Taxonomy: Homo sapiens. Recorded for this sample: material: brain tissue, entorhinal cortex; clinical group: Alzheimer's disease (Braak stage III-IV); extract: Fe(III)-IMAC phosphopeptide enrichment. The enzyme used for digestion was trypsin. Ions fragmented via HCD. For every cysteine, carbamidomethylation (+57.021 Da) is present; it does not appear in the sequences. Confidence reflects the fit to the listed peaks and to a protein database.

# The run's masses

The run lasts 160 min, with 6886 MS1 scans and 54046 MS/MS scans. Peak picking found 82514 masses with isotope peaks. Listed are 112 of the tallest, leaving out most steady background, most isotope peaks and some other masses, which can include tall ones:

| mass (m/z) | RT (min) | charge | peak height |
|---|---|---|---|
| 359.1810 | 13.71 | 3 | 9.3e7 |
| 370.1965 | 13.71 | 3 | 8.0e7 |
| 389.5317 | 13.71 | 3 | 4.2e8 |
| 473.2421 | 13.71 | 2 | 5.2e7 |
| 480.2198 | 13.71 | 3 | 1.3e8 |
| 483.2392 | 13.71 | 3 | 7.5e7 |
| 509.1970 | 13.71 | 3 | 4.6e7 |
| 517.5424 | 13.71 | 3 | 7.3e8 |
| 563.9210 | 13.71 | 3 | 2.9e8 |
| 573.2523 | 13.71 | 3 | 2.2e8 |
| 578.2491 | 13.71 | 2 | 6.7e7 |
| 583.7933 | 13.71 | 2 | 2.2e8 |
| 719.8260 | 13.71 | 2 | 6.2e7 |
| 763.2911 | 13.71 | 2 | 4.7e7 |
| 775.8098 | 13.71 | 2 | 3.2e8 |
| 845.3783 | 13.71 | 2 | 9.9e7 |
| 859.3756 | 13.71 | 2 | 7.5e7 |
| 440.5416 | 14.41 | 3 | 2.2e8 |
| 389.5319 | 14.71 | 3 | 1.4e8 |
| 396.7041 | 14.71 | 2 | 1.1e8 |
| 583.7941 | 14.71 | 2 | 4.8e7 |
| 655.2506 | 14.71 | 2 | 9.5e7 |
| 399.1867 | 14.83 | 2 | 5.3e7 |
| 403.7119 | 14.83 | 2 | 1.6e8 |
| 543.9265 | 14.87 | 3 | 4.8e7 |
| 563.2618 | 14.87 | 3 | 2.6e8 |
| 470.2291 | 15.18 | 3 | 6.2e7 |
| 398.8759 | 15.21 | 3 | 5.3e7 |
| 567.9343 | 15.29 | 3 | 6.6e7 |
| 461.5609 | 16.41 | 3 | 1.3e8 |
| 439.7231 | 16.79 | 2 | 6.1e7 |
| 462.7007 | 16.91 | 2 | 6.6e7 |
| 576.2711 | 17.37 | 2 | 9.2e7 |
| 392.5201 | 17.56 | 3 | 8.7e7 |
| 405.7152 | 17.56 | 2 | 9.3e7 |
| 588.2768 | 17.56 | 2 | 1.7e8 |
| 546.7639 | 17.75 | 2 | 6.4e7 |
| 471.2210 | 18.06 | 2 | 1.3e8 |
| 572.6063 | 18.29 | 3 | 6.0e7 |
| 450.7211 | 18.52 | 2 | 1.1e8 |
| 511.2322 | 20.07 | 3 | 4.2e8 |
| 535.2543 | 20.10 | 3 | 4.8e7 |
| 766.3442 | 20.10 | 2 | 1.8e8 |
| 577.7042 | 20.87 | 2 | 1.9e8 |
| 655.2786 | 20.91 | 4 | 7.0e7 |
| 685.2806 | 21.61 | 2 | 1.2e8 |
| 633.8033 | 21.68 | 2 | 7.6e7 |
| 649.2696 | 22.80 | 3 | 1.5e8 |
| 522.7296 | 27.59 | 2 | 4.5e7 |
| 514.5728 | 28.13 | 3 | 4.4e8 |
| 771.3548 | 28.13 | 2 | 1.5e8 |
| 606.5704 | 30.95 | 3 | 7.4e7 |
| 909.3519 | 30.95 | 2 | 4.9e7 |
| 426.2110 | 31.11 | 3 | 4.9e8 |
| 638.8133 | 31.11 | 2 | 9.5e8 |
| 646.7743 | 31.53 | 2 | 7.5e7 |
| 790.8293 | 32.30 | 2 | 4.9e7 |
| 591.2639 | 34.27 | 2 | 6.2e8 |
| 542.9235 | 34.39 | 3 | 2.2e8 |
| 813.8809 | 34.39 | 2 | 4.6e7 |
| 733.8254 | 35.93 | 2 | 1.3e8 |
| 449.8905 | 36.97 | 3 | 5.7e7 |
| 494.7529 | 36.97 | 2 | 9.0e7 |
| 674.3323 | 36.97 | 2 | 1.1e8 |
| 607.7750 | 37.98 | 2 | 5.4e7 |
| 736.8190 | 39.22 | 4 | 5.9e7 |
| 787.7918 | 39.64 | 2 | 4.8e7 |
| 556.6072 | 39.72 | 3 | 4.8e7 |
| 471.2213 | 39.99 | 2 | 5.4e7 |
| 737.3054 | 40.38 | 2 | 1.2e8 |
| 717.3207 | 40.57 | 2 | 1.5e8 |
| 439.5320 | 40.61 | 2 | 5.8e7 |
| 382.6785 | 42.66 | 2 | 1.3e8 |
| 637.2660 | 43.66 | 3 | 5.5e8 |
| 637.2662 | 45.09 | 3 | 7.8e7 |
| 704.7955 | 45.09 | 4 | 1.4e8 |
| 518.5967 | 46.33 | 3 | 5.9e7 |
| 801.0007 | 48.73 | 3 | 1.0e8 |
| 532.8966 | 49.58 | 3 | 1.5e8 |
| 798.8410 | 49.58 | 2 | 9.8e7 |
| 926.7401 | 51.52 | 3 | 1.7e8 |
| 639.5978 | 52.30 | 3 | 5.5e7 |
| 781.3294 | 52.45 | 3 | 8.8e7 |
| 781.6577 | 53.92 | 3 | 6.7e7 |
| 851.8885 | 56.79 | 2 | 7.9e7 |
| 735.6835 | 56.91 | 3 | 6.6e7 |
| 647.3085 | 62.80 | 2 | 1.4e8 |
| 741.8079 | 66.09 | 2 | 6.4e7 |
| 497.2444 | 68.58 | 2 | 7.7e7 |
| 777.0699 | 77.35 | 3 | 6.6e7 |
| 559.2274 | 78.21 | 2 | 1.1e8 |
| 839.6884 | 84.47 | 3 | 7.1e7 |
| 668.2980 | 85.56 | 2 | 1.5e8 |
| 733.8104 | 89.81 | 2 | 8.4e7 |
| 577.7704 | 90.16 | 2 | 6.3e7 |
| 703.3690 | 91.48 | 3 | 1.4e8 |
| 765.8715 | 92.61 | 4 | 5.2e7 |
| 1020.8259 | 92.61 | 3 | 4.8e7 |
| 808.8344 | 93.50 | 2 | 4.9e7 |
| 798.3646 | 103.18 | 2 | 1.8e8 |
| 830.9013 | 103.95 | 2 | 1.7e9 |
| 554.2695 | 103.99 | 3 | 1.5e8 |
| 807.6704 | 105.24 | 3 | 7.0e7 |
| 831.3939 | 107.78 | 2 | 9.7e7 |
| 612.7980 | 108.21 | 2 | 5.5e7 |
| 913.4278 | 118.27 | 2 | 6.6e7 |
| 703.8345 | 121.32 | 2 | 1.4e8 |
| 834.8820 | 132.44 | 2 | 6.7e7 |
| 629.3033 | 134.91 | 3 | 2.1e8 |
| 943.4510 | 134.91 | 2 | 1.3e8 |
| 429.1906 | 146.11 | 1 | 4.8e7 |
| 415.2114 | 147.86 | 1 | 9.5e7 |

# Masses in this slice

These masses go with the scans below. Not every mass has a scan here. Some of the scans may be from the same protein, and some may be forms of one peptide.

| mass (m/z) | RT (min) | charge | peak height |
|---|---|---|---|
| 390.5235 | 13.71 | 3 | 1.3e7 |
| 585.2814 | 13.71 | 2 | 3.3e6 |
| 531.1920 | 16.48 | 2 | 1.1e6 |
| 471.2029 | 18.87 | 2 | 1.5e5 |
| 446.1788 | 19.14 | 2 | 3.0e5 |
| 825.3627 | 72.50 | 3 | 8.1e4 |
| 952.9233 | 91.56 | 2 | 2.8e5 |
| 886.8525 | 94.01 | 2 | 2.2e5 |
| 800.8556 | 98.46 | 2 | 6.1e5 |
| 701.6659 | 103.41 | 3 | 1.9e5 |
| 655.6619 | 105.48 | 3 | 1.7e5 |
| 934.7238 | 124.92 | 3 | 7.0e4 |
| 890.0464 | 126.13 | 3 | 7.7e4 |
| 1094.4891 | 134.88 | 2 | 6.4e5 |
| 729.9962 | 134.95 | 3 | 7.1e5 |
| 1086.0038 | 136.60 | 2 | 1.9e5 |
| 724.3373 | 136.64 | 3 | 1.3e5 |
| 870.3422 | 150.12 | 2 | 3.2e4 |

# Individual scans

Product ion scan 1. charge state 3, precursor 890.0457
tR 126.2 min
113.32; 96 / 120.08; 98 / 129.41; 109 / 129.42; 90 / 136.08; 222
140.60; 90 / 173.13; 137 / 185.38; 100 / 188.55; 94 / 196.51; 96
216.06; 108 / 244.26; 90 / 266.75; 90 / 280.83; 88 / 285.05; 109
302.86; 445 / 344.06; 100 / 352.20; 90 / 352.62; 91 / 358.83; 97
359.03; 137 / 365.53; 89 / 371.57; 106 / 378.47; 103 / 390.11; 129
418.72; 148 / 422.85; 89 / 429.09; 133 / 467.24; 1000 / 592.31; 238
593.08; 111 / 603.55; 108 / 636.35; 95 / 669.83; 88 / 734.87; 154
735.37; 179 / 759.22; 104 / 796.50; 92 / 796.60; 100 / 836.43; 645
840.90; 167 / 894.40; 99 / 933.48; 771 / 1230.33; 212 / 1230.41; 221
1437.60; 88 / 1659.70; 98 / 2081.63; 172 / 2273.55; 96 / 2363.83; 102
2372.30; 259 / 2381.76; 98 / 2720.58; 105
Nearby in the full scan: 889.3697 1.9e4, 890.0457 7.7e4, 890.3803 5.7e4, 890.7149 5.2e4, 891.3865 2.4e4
Possible sequences:
- S[+79.9663]IGSASSIDGLYDCDNPPFTTQSR, probability 25%
- SIGS[+79.9663]ASSIDGLYDCDNPPFTTQSR, probability 10%
- SIGSAS[+79.9663]SIDGLYDCDNPPFTTQSR, probability 10%
- SIGSASS[+79.9663]IDGLYDCDNPPFTTQSR, probability 5%
- something unlisted, probability 50%
Peaks accounted for, taking the likeliest candidate: 120.08 = imm F, 136.08 = imm Y, 390.11 = internal CDN, 418.72 = y7++, 467.24 = y8++, 592.31 = y5, 836.43 = y7, 933.48 = y8, 1437.60 = y12

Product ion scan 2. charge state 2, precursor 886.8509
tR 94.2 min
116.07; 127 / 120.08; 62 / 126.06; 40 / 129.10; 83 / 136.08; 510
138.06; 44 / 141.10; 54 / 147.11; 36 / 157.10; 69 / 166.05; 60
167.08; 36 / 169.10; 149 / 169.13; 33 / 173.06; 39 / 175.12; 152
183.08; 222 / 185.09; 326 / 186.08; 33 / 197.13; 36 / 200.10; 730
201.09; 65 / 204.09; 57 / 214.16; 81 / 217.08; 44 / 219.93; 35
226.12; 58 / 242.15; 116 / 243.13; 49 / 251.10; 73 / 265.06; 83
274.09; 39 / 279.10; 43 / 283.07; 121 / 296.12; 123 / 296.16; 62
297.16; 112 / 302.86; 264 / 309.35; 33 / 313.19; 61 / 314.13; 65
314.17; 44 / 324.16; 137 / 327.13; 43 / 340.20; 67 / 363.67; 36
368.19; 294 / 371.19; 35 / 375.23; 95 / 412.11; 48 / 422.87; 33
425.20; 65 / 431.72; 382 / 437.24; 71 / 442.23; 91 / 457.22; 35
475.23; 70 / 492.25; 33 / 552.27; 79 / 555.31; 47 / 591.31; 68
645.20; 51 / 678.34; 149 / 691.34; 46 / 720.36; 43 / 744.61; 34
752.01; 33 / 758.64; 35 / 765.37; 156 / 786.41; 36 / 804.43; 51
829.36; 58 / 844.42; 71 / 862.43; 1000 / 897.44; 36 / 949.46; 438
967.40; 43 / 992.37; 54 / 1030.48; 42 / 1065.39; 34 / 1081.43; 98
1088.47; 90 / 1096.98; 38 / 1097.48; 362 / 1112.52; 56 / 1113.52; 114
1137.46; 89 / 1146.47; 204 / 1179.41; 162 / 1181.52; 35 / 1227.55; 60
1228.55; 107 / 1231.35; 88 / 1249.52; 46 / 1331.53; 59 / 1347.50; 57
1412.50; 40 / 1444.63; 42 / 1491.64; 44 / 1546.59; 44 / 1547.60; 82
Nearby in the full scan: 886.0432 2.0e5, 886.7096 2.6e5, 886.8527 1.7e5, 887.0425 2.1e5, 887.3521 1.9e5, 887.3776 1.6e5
Possible sequences:
- QLAELETEDGM[+15.9949]QES[+79.9663]P, probability 85%
- something unlisted, probability 15%
Peaks accounted for: 116.07 = y1, 185.09 = y2-H3PO4, 214.16 = a2, 242.15 = b2, 265.06 = y2-H2O, 283.07 = y2, 296.16 = b3-NH3, 313.19 = b3, 314.13 = y3-H3PO4, 412.11 = y3, 425.20 = b4-NH3, 442.23 = b4, 555.31 = b5

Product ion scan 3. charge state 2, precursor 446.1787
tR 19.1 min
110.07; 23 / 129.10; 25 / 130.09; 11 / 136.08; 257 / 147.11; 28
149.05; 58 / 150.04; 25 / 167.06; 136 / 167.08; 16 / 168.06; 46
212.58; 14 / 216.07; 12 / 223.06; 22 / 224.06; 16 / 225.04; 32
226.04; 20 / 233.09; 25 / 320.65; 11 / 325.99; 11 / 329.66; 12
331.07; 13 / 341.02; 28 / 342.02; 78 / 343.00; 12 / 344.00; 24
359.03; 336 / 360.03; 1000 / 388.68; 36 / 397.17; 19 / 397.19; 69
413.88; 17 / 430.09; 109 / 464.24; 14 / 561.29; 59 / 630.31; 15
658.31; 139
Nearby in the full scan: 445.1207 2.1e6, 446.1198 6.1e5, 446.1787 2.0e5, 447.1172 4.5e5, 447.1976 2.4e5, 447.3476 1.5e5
Possible sequences:
- YS[+79.9663]PSTEK, probability 99%
Peaks accounted for: 129.10 = y1-H2O, 130.09 = y1-NH3, 136.08 = imm Y, 147.11 = y1, 233.09 = b2-H3PO4, 331.07 = b2, 397.19 = precursor-H3PO4++, 464.24 = y4, 561.29 = y5, 630.31 = y6-H3PO4

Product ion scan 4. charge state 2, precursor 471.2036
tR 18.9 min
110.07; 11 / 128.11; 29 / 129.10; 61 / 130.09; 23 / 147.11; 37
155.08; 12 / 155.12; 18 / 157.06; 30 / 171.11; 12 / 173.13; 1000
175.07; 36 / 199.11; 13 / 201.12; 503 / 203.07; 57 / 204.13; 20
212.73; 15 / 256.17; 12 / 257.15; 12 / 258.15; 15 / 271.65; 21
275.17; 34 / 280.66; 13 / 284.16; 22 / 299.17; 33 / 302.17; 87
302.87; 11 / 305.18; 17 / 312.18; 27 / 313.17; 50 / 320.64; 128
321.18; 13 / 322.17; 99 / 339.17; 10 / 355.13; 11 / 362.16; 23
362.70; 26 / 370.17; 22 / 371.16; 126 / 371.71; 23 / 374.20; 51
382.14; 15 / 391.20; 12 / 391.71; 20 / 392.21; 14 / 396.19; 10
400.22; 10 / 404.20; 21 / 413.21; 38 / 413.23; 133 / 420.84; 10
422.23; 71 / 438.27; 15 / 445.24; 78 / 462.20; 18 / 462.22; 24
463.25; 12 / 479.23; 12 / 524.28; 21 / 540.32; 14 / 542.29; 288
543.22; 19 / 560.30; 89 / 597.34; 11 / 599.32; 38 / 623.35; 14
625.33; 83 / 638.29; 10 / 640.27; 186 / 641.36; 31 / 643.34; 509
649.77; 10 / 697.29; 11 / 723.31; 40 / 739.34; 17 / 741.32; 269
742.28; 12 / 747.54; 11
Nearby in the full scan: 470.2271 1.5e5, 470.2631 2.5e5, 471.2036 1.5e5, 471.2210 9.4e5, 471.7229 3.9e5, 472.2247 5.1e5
Possible sequences:
- SDTS[+79.9663]PVAGK, probability 90%
Peaks accounted for: 129.10 = y1-H2O, 130.09 = y1-NH3, 147.11 = y1, 175.07 = a2, 203.07 = b2, 204.13 = y2, 258.15 = y3-NH3, 275.17 = y3, 321.18 = y7-H3PO4++, 370.17 = y7++, 462.20 = precursor-H2O++, 540.32 = y6-H3PO4, 638.29 = y6, 641.36 = y7-H3PO4, 739.34 = y7

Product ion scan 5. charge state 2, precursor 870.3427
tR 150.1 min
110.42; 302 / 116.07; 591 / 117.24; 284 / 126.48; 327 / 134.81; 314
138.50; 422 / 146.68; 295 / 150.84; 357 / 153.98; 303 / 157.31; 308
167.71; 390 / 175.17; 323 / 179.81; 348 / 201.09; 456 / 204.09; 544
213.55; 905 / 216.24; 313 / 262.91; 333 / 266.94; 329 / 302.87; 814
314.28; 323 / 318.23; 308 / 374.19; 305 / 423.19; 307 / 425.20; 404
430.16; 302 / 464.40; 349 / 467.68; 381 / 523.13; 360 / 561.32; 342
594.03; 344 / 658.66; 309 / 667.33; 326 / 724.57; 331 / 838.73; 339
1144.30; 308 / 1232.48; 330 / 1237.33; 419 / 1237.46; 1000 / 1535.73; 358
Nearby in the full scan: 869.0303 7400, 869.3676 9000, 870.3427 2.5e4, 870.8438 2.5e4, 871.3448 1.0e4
Possible sequences:
- [-17.0265]-QLAELETEDGMQES[+79.9663]P, probability 55%
- [-17.0265]-QLAELET[+79.9663]EDGMQESP, probability 5%
- something unlisted, probability 40%
Peaks accounted for, taking the likeliest candidate: 116.07 = y1, 425.20 = b4, 667.33 = b6

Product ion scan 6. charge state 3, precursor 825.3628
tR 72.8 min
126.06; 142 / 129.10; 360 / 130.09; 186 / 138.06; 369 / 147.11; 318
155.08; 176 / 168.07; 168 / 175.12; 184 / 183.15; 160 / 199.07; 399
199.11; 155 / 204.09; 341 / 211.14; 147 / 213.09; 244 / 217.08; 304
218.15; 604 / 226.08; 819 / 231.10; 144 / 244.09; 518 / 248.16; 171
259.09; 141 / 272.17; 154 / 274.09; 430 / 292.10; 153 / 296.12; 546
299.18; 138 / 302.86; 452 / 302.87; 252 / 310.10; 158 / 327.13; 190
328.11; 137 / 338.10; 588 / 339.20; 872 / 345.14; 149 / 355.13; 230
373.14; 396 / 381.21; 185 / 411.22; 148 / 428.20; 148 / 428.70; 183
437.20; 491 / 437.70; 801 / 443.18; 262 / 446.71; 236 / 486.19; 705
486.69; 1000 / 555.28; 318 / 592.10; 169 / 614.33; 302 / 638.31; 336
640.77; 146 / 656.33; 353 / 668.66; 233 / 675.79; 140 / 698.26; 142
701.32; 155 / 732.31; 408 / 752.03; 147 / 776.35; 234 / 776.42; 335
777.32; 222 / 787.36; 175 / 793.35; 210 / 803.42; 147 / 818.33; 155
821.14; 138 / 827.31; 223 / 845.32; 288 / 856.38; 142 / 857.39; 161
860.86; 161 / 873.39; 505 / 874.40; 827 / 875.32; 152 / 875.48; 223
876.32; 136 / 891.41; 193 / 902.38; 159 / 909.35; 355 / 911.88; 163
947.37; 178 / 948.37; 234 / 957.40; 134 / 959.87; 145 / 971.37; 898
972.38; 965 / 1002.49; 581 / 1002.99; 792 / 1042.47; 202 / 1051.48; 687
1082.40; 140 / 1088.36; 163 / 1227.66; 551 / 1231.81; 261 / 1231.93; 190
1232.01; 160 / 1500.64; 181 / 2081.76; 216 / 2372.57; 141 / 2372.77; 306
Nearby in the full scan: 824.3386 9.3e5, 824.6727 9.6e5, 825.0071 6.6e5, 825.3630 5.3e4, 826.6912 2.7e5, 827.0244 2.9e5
Possible sequences:
- ENEPDDAATHS[+79.9663]PPGTVSALQETK, probability 75%
- ENEPDDAAT[+79.9663]HSPPGTVSALQETK, probability 15%
Peaks accounted for, taking the likeliest candidate: 129.10 = y1-H2O, 130.09 = y1-NH3, 147.11 = y1, 226.08 = b2-H2O, 244.09 = b2, 248.16 = y2, 345.14 = a3, 355.13 = b3-H2O, 373.14 = b3, 614.33 = y12++, 701.32 = y20+++, 776.42 = y7, 803.42 = y16-H3PO4++, 875.48 = y8, 1002.49 = y20-H3PO4++, 1002.99 = y20-H3PO4++ isotope, 1042.47 = y20-H2O++, 1051.48 = y20++, 1227.66 = y12

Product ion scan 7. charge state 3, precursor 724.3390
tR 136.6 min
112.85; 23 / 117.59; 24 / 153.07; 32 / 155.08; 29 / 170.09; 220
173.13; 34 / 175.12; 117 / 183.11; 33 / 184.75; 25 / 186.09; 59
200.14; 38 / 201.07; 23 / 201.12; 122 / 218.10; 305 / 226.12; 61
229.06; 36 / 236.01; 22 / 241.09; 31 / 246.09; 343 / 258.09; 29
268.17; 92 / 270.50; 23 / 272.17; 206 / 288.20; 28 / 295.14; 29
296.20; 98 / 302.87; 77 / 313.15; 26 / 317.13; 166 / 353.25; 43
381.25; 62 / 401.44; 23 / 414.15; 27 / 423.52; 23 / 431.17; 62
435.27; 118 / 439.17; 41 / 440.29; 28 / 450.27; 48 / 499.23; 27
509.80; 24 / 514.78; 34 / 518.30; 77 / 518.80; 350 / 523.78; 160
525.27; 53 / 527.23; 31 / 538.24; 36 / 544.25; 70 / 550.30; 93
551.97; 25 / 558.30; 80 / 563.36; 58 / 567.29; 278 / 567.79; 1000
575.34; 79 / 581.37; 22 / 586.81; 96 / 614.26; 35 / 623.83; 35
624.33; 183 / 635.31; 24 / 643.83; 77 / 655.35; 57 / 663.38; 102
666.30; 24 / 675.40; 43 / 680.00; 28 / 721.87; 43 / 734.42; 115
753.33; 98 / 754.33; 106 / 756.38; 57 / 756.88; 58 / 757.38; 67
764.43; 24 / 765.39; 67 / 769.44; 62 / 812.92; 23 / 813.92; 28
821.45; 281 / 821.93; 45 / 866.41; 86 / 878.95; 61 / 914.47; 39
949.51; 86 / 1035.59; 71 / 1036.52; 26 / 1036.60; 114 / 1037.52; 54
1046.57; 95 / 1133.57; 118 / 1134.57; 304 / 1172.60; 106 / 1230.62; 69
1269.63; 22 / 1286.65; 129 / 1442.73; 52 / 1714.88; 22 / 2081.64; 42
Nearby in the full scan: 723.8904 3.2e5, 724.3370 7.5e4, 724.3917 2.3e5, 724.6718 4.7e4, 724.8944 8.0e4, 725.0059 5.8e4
Possible sequences:
- NMANLSGVNGS[+79.9663]PQSALDFIR, probability 99%
Peaks accounted for: 175.12 = y1, 218.10 = a2, 229.06 = b2-NH3, 246.09 = b2, 288.20 = y2, 295.14 = internal PQS-H2O, 313.15 = internal PQS, 317.13 = b3, 414.15 = b4-NH3, 431.17 = b4, 435.27 = y3, 514.78 = y9-H2O++, 523.78 = y9++, 527.23 = b5-NH3, 544.25 = b5, 550.30 = y4, 558.30 = y10-H3PO4++, 586.81 = y11-H3PO4++, 614.26 = b6-NH3, 643.83 = y12-H3PO4++, 663.38 = y5, 721.87 = y14-H3PO4++, 734.42 = y6, 765.39 = y15-H3PO4++, 821.45 = y7, 821.93 = y16-H3PO4++, 878.95 = y17-H3PO4++, 914.47 = y18-H3PO4++, 949.51 = y8, 1046.57 = y9, 1172.60 = y11-H3PO4, 1286.65 = y12-H3PO4, 1442.73 = y14-H3PO4

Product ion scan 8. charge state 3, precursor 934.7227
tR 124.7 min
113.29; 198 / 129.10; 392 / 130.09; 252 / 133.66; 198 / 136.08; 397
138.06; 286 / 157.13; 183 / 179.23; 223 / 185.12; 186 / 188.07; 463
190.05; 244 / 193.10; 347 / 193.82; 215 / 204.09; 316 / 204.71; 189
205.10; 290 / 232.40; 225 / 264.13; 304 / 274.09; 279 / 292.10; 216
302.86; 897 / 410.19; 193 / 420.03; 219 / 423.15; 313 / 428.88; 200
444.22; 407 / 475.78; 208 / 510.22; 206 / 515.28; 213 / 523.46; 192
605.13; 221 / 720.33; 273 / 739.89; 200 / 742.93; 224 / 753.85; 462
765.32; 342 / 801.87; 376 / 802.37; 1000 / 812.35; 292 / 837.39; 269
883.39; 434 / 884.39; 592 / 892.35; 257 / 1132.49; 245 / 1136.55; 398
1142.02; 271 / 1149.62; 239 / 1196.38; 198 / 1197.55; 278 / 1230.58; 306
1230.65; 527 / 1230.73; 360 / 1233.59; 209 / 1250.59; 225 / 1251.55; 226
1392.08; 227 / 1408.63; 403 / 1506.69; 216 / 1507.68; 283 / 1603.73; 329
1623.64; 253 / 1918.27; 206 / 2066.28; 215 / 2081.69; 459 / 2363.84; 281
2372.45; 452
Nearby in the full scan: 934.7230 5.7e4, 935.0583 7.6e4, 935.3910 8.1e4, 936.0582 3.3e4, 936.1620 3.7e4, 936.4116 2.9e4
Possible sequences:
- GYDSGPEGGAAAS[+79.9663]PPPDAELAACHPAAW, probability 85%
- something unlisted, probability 15%
Peaks accounted for: 136.08 = imm Y, 193.10 = a2, 205.10 = y1, 423.15 = b4, 444.22 = y4, 801.87 = y15++, 812.35 = y7, 883.39 = y8, 1408.63 = y13

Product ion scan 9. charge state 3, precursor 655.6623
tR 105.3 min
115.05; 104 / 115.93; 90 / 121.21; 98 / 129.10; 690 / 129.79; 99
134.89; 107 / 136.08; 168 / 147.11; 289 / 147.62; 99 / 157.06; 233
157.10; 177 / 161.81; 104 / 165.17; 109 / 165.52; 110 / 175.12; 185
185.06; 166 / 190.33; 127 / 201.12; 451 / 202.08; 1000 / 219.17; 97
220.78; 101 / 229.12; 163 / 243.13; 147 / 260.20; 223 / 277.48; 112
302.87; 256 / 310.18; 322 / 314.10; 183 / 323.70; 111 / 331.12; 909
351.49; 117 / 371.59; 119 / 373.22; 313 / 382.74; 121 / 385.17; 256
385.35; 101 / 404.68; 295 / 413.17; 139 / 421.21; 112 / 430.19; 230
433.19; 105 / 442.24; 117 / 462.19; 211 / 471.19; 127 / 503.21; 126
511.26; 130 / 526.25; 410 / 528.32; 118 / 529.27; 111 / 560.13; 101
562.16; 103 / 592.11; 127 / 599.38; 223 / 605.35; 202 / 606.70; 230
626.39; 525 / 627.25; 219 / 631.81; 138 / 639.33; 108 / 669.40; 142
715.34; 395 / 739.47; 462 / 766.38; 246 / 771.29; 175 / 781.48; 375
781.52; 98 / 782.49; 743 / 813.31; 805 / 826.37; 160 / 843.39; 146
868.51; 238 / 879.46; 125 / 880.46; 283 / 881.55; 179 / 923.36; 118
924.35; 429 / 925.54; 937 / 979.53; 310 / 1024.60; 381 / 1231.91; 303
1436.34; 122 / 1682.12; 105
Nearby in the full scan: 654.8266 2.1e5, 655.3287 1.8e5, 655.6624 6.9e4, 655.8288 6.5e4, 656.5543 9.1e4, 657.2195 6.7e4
Possible sequences:
- KGVDLLLEGVQGESS[+79.9663]PTR, probability 90%
- KGVDLLLEGVQGES[+79.9663]SPTR, probability 5%
Peaks accounted for, taking the likeliest candidate: 175.12 = y1, 373.22 = y3, 442.24 = y4-H3PO4, 462.19 = y8-H2O++, 471.19 = y8++, 529.27 = y5-H3PO4, 605.35 = b12++, 626.39 = b6, 627.25 = y5, 715.34 = y7-H3PO4, 739.47 = b7, 813.31 = y7, 843.39 = y8-H3PO4, 868.51 = b8, 923.36 = y8-H2O, 924.35 = y8-NH3, 925.54 = b9, 1024.60 = b10

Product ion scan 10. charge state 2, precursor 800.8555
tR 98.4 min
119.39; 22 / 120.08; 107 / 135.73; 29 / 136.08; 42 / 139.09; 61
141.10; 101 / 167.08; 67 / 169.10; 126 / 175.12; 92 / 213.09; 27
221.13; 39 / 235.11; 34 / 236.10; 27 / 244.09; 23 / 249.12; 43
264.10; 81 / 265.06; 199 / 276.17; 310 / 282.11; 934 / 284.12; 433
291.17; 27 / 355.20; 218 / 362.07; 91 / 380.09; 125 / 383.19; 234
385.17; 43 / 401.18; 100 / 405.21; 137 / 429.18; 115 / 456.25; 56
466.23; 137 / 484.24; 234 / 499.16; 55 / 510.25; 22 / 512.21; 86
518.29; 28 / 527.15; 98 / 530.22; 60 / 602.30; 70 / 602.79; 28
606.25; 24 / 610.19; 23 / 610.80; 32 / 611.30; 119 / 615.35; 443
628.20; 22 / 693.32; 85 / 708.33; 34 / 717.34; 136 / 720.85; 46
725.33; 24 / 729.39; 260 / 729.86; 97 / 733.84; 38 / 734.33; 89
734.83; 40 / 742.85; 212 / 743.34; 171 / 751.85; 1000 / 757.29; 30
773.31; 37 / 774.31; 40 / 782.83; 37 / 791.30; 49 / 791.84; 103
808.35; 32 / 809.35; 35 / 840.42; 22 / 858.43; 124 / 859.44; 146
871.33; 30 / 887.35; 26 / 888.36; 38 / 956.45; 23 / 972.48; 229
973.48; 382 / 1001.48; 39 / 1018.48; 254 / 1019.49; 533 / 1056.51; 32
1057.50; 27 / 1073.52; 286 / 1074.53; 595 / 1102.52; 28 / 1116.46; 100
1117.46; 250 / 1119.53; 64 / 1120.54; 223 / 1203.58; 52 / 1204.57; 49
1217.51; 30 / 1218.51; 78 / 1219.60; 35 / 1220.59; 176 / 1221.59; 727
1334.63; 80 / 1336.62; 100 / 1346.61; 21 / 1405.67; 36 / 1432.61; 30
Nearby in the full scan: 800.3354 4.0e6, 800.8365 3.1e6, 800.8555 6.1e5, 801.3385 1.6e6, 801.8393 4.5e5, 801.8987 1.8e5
Possible sequences: none found

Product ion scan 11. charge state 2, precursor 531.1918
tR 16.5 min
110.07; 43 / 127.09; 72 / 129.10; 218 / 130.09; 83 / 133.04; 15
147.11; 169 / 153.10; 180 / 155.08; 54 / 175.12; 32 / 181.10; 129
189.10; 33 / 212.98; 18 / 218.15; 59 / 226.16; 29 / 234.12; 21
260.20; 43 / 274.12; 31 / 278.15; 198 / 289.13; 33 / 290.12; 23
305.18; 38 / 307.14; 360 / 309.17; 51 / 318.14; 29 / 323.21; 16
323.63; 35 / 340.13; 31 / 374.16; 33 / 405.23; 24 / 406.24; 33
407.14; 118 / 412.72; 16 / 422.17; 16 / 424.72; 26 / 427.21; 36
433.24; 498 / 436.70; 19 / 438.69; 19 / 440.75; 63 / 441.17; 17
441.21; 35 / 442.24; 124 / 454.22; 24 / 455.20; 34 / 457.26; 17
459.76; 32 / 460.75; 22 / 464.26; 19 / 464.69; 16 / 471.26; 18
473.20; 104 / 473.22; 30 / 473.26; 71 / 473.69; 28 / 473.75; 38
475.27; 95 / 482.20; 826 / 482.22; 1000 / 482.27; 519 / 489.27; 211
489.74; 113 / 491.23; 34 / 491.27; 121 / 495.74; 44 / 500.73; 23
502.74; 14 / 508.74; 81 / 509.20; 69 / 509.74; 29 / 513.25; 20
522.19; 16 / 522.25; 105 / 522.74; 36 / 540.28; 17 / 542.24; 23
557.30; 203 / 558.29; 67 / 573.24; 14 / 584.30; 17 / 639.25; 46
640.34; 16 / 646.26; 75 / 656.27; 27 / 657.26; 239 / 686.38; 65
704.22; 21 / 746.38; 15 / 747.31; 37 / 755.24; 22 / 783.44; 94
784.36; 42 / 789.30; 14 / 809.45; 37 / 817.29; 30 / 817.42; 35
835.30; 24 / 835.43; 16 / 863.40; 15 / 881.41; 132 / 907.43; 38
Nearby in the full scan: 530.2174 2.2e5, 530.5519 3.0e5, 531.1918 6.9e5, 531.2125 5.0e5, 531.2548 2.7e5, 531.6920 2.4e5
Possible sequences:
- S[+79.9663]FTHSDCK, probability 98%
Peaks accounted for: 110.07 = imm H, 129.10 = y1-H2O, 130.09 = y1-NH3, 133.04 = imm C(cam), 147.11 = y1, 289.13 = y2-H2O, 290.12 = y2-NH3, 307.14 = y2, 318.14 = b3-H3PO4, 323.63 = y5++, 340.13 = internal HSD, 374.16 = y6++, 422.17 = y3, 438.69 = y7-H2O++, 441.17 = internal THSD, 455.20 = b4-H3PO4, 473.22 = internal FTHS, 482.20 = precursor-H3PO4++, 509.20 = y4, 522.19 = precursor-H2O++, 542.24 = b5-H3PO4, 646.26 = y5, 657.26 = b6-H3PO4, 747.31 = y6, 755.24 = b6, 817.29 = b7-H3PO4

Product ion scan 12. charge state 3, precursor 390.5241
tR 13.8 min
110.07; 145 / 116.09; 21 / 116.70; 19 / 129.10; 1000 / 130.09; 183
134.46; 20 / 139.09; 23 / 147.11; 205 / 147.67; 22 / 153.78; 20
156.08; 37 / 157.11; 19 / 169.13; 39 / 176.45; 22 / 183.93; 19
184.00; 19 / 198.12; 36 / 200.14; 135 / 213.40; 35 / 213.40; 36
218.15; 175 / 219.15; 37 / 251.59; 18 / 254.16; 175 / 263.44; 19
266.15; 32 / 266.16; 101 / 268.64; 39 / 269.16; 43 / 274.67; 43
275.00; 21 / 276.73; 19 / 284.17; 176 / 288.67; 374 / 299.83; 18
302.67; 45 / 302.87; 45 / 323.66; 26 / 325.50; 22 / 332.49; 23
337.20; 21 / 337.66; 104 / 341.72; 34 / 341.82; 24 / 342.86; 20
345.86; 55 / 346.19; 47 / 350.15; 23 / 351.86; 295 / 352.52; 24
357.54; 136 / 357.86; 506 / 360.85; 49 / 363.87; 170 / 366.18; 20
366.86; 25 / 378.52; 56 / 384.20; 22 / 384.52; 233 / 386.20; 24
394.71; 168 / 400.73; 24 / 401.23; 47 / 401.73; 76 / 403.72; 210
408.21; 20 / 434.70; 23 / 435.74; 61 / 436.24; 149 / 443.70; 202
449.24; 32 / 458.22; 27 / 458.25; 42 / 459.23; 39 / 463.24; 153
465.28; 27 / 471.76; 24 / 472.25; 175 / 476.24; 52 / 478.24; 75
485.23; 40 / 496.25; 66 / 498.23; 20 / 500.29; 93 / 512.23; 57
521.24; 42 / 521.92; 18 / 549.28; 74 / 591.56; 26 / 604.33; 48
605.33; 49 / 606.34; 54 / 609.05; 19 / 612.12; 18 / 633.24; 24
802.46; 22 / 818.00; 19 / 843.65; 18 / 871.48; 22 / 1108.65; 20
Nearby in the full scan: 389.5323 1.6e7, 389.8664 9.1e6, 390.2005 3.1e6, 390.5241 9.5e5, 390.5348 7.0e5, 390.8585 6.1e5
Possible sequences:
- RPPRS[+79.9663]PDHK, probability 95%
Peaks accounted for: 110.07 = imm H, 129.10 = y1-H2O, 130.09 = y1-NH3, 147.11 = y1, 254.16 = b2, 266.16 = y2-H2O, 284.17 = y2, 288.67 = b5-H3PO4++, 337.20 = b6-H3PO4++, 337.66 = b5++, 350.15 = internal PDH, 357.86 = precursor-H3PO4+++, 384.52 = precursor-H2O+++, 394.71 = b7-H3PO4++, 434.70 = b7-H2O++, 443.70 = b7++, 458.25 = y8-H3PO4++, 463.24 = b8-H3PO4++, 478.24 = y4-H2O, 496.25 = y4, 498.23 = y8-H2O++, 512.23 = b8++, 633.24 = internal PRS[+79.9663]PD

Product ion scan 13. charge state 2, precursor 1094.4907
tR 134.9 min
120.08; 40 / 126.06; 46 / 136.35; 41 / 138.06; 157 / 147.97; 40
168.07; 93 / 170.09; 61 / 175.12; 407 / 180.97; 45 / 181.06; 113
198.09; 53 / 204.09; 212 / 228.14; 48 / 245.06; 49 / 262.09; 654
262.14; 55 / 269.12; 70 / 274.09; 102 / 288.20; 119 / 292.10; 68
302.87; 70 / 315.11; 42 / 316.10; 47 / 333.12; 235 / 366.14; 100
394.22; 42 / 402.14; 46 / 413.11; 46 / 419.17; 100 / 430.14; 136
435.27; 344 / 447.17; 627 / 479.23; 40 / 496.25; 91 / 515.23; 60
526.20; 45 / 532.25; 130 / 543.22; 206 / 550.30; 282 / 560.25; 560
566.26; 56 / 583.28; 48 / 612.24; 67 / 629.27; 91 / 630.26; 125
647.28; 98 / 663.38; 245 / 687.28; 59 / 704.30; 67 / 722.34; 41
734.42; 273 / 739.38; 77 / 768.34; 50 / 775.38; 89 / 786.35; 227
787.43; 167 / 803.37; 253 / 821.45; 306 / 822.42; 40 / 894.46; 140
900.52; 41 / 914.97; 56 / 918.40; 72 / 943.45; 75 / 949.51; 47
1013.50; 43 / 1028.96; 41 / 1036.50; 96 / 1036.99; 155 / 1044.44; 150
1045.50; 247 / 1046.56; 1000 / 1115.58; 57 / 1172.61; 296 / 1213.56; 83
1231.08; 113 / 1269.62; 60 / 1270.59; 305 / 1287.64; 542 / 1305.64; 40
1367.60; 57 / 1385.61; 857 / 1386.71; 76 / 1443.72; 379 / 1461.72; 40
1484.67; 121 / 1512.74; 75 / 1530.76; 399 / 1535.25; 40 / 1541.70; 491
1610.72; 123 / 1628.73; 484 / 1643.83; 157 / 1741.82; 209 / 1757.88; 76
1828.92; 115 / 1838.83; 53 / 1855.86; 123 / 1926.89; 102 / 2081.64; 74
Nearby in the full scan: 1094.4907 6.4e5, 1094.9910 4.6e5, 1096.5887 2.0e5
Against scan 7, the neutral mass is about 16.97 Da heavier. Shared peaks include scan 7's y2, y3, y4, y5, y6, y7, y8 and y9.
Possible sequences:
- NM[+15.9949]ANLSGVN[+0.9840]GS[+79.9663]PQSALDFIR, probability 90%
Peaks accounted for: 120.08 = imm F, 175.12 = y1, 198.09 = b2-CH4SO, 228.14 = internal NL, 245.06 = b2-NH3, 262.09 = b2, 269.12 = b3-CH4SO, 288.20 = y2, 315.11 = b3-H2O, 316.10 = b3-NH3, 333.12 = b3, 419.17 = a4, 430.14 = b4-NH3, 435.27 = y3, 447.17 = b4, 496.25 = b5-CH4SO, 532.25 = a5, 543.22 = b5-NH3, 550.30 = y4, 560.25 = b5, 583.28 = b6-CH4SO, 629.27 = b6-H2O, 630.26 = b6-NH3, 647.28 = b6, 663.38 = y5, 687.28 = b7-NH3, 704.30 = b7, 734.42 = y6, 739.38 = b8-CH4SO, 775.38 = a8, 786.35 = b8-NH3, 803.37 = b8, 821.45 = y7, 822.42 = y16-H3PO4++, 914.97 = y18-H3PO4++, 918.40 = b9, 949.51 = y8, 1028.96 = y19-NH3++, 1044.44 = b11-H3PO4, 1045.50 = precursor-H3PO4++, 1046.56 = y9, 1115.58 = y10-H3PO4, 1172.61 = y11-H3PO4, 1213.56 = y10, 1270.59 = y11, 1287.64 = y12-H3PO4, 1367.60 = y12-H2O, 1385.61 = y12, 1386.71 = y13-H3PO4, 1443.72 = y14-H3PO4, 1484.67 = y13, 1530.76 = y15-H3PO4, 1541.70 = y14, 1610.72 = y15-H2O, 1628.73 = y15, 1643.83 = y16-H3PO4, 1741.82 = y16, 1757.88 = y17-H3PO4, 1828.92 = y18-H3PO4, 1838.83 = y17-NH3, 1855.86 = y17, 1926.89 = y18

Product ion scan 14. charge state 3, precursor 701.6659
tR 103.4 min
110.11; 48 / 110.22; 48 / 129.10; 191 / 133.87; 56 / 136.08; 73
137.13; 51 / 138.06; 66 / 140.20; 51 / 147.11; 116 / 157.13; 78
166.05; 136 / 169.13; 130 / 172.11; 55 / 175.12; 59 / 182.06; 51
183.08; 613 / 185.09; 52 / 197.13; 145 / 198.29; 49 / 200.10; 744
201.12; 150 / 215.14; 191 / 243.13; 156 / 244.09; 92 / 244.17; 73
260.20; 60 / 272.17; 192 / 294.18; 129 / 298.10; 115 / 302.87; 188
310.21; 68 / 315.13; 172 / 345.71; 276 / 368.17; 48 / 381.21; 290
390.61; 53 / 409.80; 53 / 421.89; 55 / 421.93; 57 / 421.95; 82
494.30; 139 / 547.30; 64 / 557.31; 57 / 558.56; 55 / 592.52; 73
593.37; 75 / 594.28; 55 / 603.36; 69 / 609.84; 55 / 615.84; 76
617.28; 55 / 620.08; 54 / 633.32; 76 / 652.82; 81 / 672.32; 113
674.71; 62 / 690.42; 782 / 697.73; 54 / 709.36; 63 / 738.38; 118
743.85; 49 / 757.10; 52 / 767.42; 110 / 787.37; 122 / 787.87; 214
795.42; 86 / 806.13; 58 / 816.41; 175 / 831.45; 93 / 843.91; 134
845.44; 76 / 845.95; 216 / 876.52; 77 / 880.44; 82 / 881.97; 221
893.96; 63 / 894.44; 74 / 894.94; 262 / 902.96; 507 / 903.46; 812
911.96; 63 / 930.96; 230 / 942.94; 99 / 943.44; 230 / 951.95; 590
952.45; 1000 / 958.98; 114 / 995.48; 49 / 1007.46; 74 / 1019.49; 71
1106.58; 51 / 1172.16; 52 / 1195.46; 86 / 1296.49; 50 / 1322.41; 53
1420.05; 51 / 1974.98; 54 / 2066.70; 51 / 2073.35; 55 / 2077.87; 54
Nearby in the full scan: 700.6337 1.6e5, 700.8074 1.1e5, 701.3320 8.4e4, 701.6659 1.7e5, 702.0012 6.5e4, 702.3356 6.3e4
Possible sequences:
- AQDTISRGS[+79.9663]DDSVPVISFK via the M+1 peak, probability 85%
- AQDTIS[+79.9663]RGSDDSVPVISFK via the M+1 peak, probability 10%
Peaks accounted for, taking the likeliest candidate: 129.10 = y1-H2O, 147.11 = y1, 169.13 = internal VP-CO, 172.11 = a2, 183.08 = b2-NH3, 197.13 = internal VP, 200.10 = b2, 201.12 = internal IS, 215.14 = internal TI, 244.09 = internal QD, 294.18 = y2, 298.10 = b3-NH3, 310.21 = internal PVI, 315.13 = b3, 345.71 = y6++, 381.21 = y3, 494.30 = y4, 593.37 = y5, 690.42 = y6, 738.38 = y14-H3PO4++, 743.85 = y13++, 787.37 = y14++, 787.87 = y14++ isotope, 843.91 = y15++, 845.44 = y16-H3PO4++, 845.95 = y16-H3PO4++ isotope, 876.52 = y8, 894.44 = y16++, 894.94 = y16++ isotope, 902.96 = y17-H3PO4++, 903.46 = y17-H3PO4++ isotope, 942.94 = y17-H2O++, 943.44 = y17-NH3++, 951.95 = y17++, 952.45 = y17++ isotope, 1007.46 = y18-NH3++, 1106.58 = y10

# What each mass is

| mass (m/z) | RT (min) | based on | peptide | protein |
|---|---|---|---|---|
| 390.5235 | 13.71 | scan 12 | RPPRS[+79.9663]PDHK | GRIN2B |
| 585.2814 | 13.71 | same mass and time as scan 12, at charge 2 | RPPRS[+79.9663]PDHK | GRIN2B |
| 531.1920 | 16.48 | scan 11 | S[+79.9663]FTHSDCK | GRIN2B |
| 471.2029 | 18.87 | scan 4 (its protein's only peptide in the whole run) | SDTS[+79.9663]PVAGK | SYTL5 (rests on one peptide) |
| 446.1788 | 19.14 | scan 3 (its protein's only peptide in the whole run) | YS[+79.9663]PSTEK | NRBF2 (rests on one peptide) |
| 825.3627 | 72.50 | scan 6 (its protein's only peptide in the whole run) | ENEPDDAATHS[+79.9663]PPGTVSALQETK (site uncertain) | STAC2 (rests on one peptide) |
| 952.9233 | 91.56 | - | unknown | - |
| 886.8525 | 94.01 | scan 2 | QLAELETEDGM[+15.9949]QES[+79.9663]P | MTMR9 |
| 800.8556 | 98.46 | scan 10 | unknown | - |
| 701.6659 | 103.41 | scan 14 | AQDTISRGS[+79.9663]DDSVPVISFK via the M+1 peak (site uncertain) | RPS6KC1 |
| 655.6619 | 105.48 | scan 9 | KGVDLLLEGVQGESS[+79.9663]PTR (site uncertain) | RPS6KC1 |
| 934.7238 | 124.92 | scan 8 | GYDSGPEGGAAAS[+79.9663]PPPDAELAACHPAAW | PRR36 |
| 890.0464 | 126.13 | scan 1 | S[+79.9663]IGSASSIDGLYDCDNPPFTTQSR (only a guess) | GRIN2B, if the peptide is right |
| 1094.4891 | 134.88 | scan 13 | NM[+15.9949]ANLSGVN[+0.9840]GS[+79.9663]PQSALDFIR | GRIN2B |
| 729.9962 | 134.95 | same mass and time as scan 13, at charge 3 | NM[+15.9949]ANLSGVN[+0.9840]GS[+79.9663]PQSALDFIR | GRIN2B |
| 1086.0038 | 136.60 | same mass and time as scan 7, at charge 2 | NMANLSGVNGS[+79.9663]PQSALDFIR | GRIN2B |
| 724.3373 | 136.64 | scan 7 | NMANLSGVNGS[+79.9663]PQSALDFIR | GRIN2B |
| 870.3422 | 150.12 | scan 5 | [-17.0265]-QLAELETEDGMQES[+79.9663]P (uncertain) | MTMR9, if the peptide is right |

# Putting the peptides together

- Scans 7, 11, 12 and 13: 3 peptides of Glutamate receptor ionotropic, NMDA 2B (GRIN2B, Q13224). These scans cover residues 907-926, 940-947 and 1112-1120 of its 1484 residues. Scan 1 may belong here too.
- Scans 9 and 14: 2 peptides of Ribosomal protein S6 kinase delta-1 (RPS6KC1, Q96S38). These scans cover residues 268-285 and 656-674 of its 1066 residues.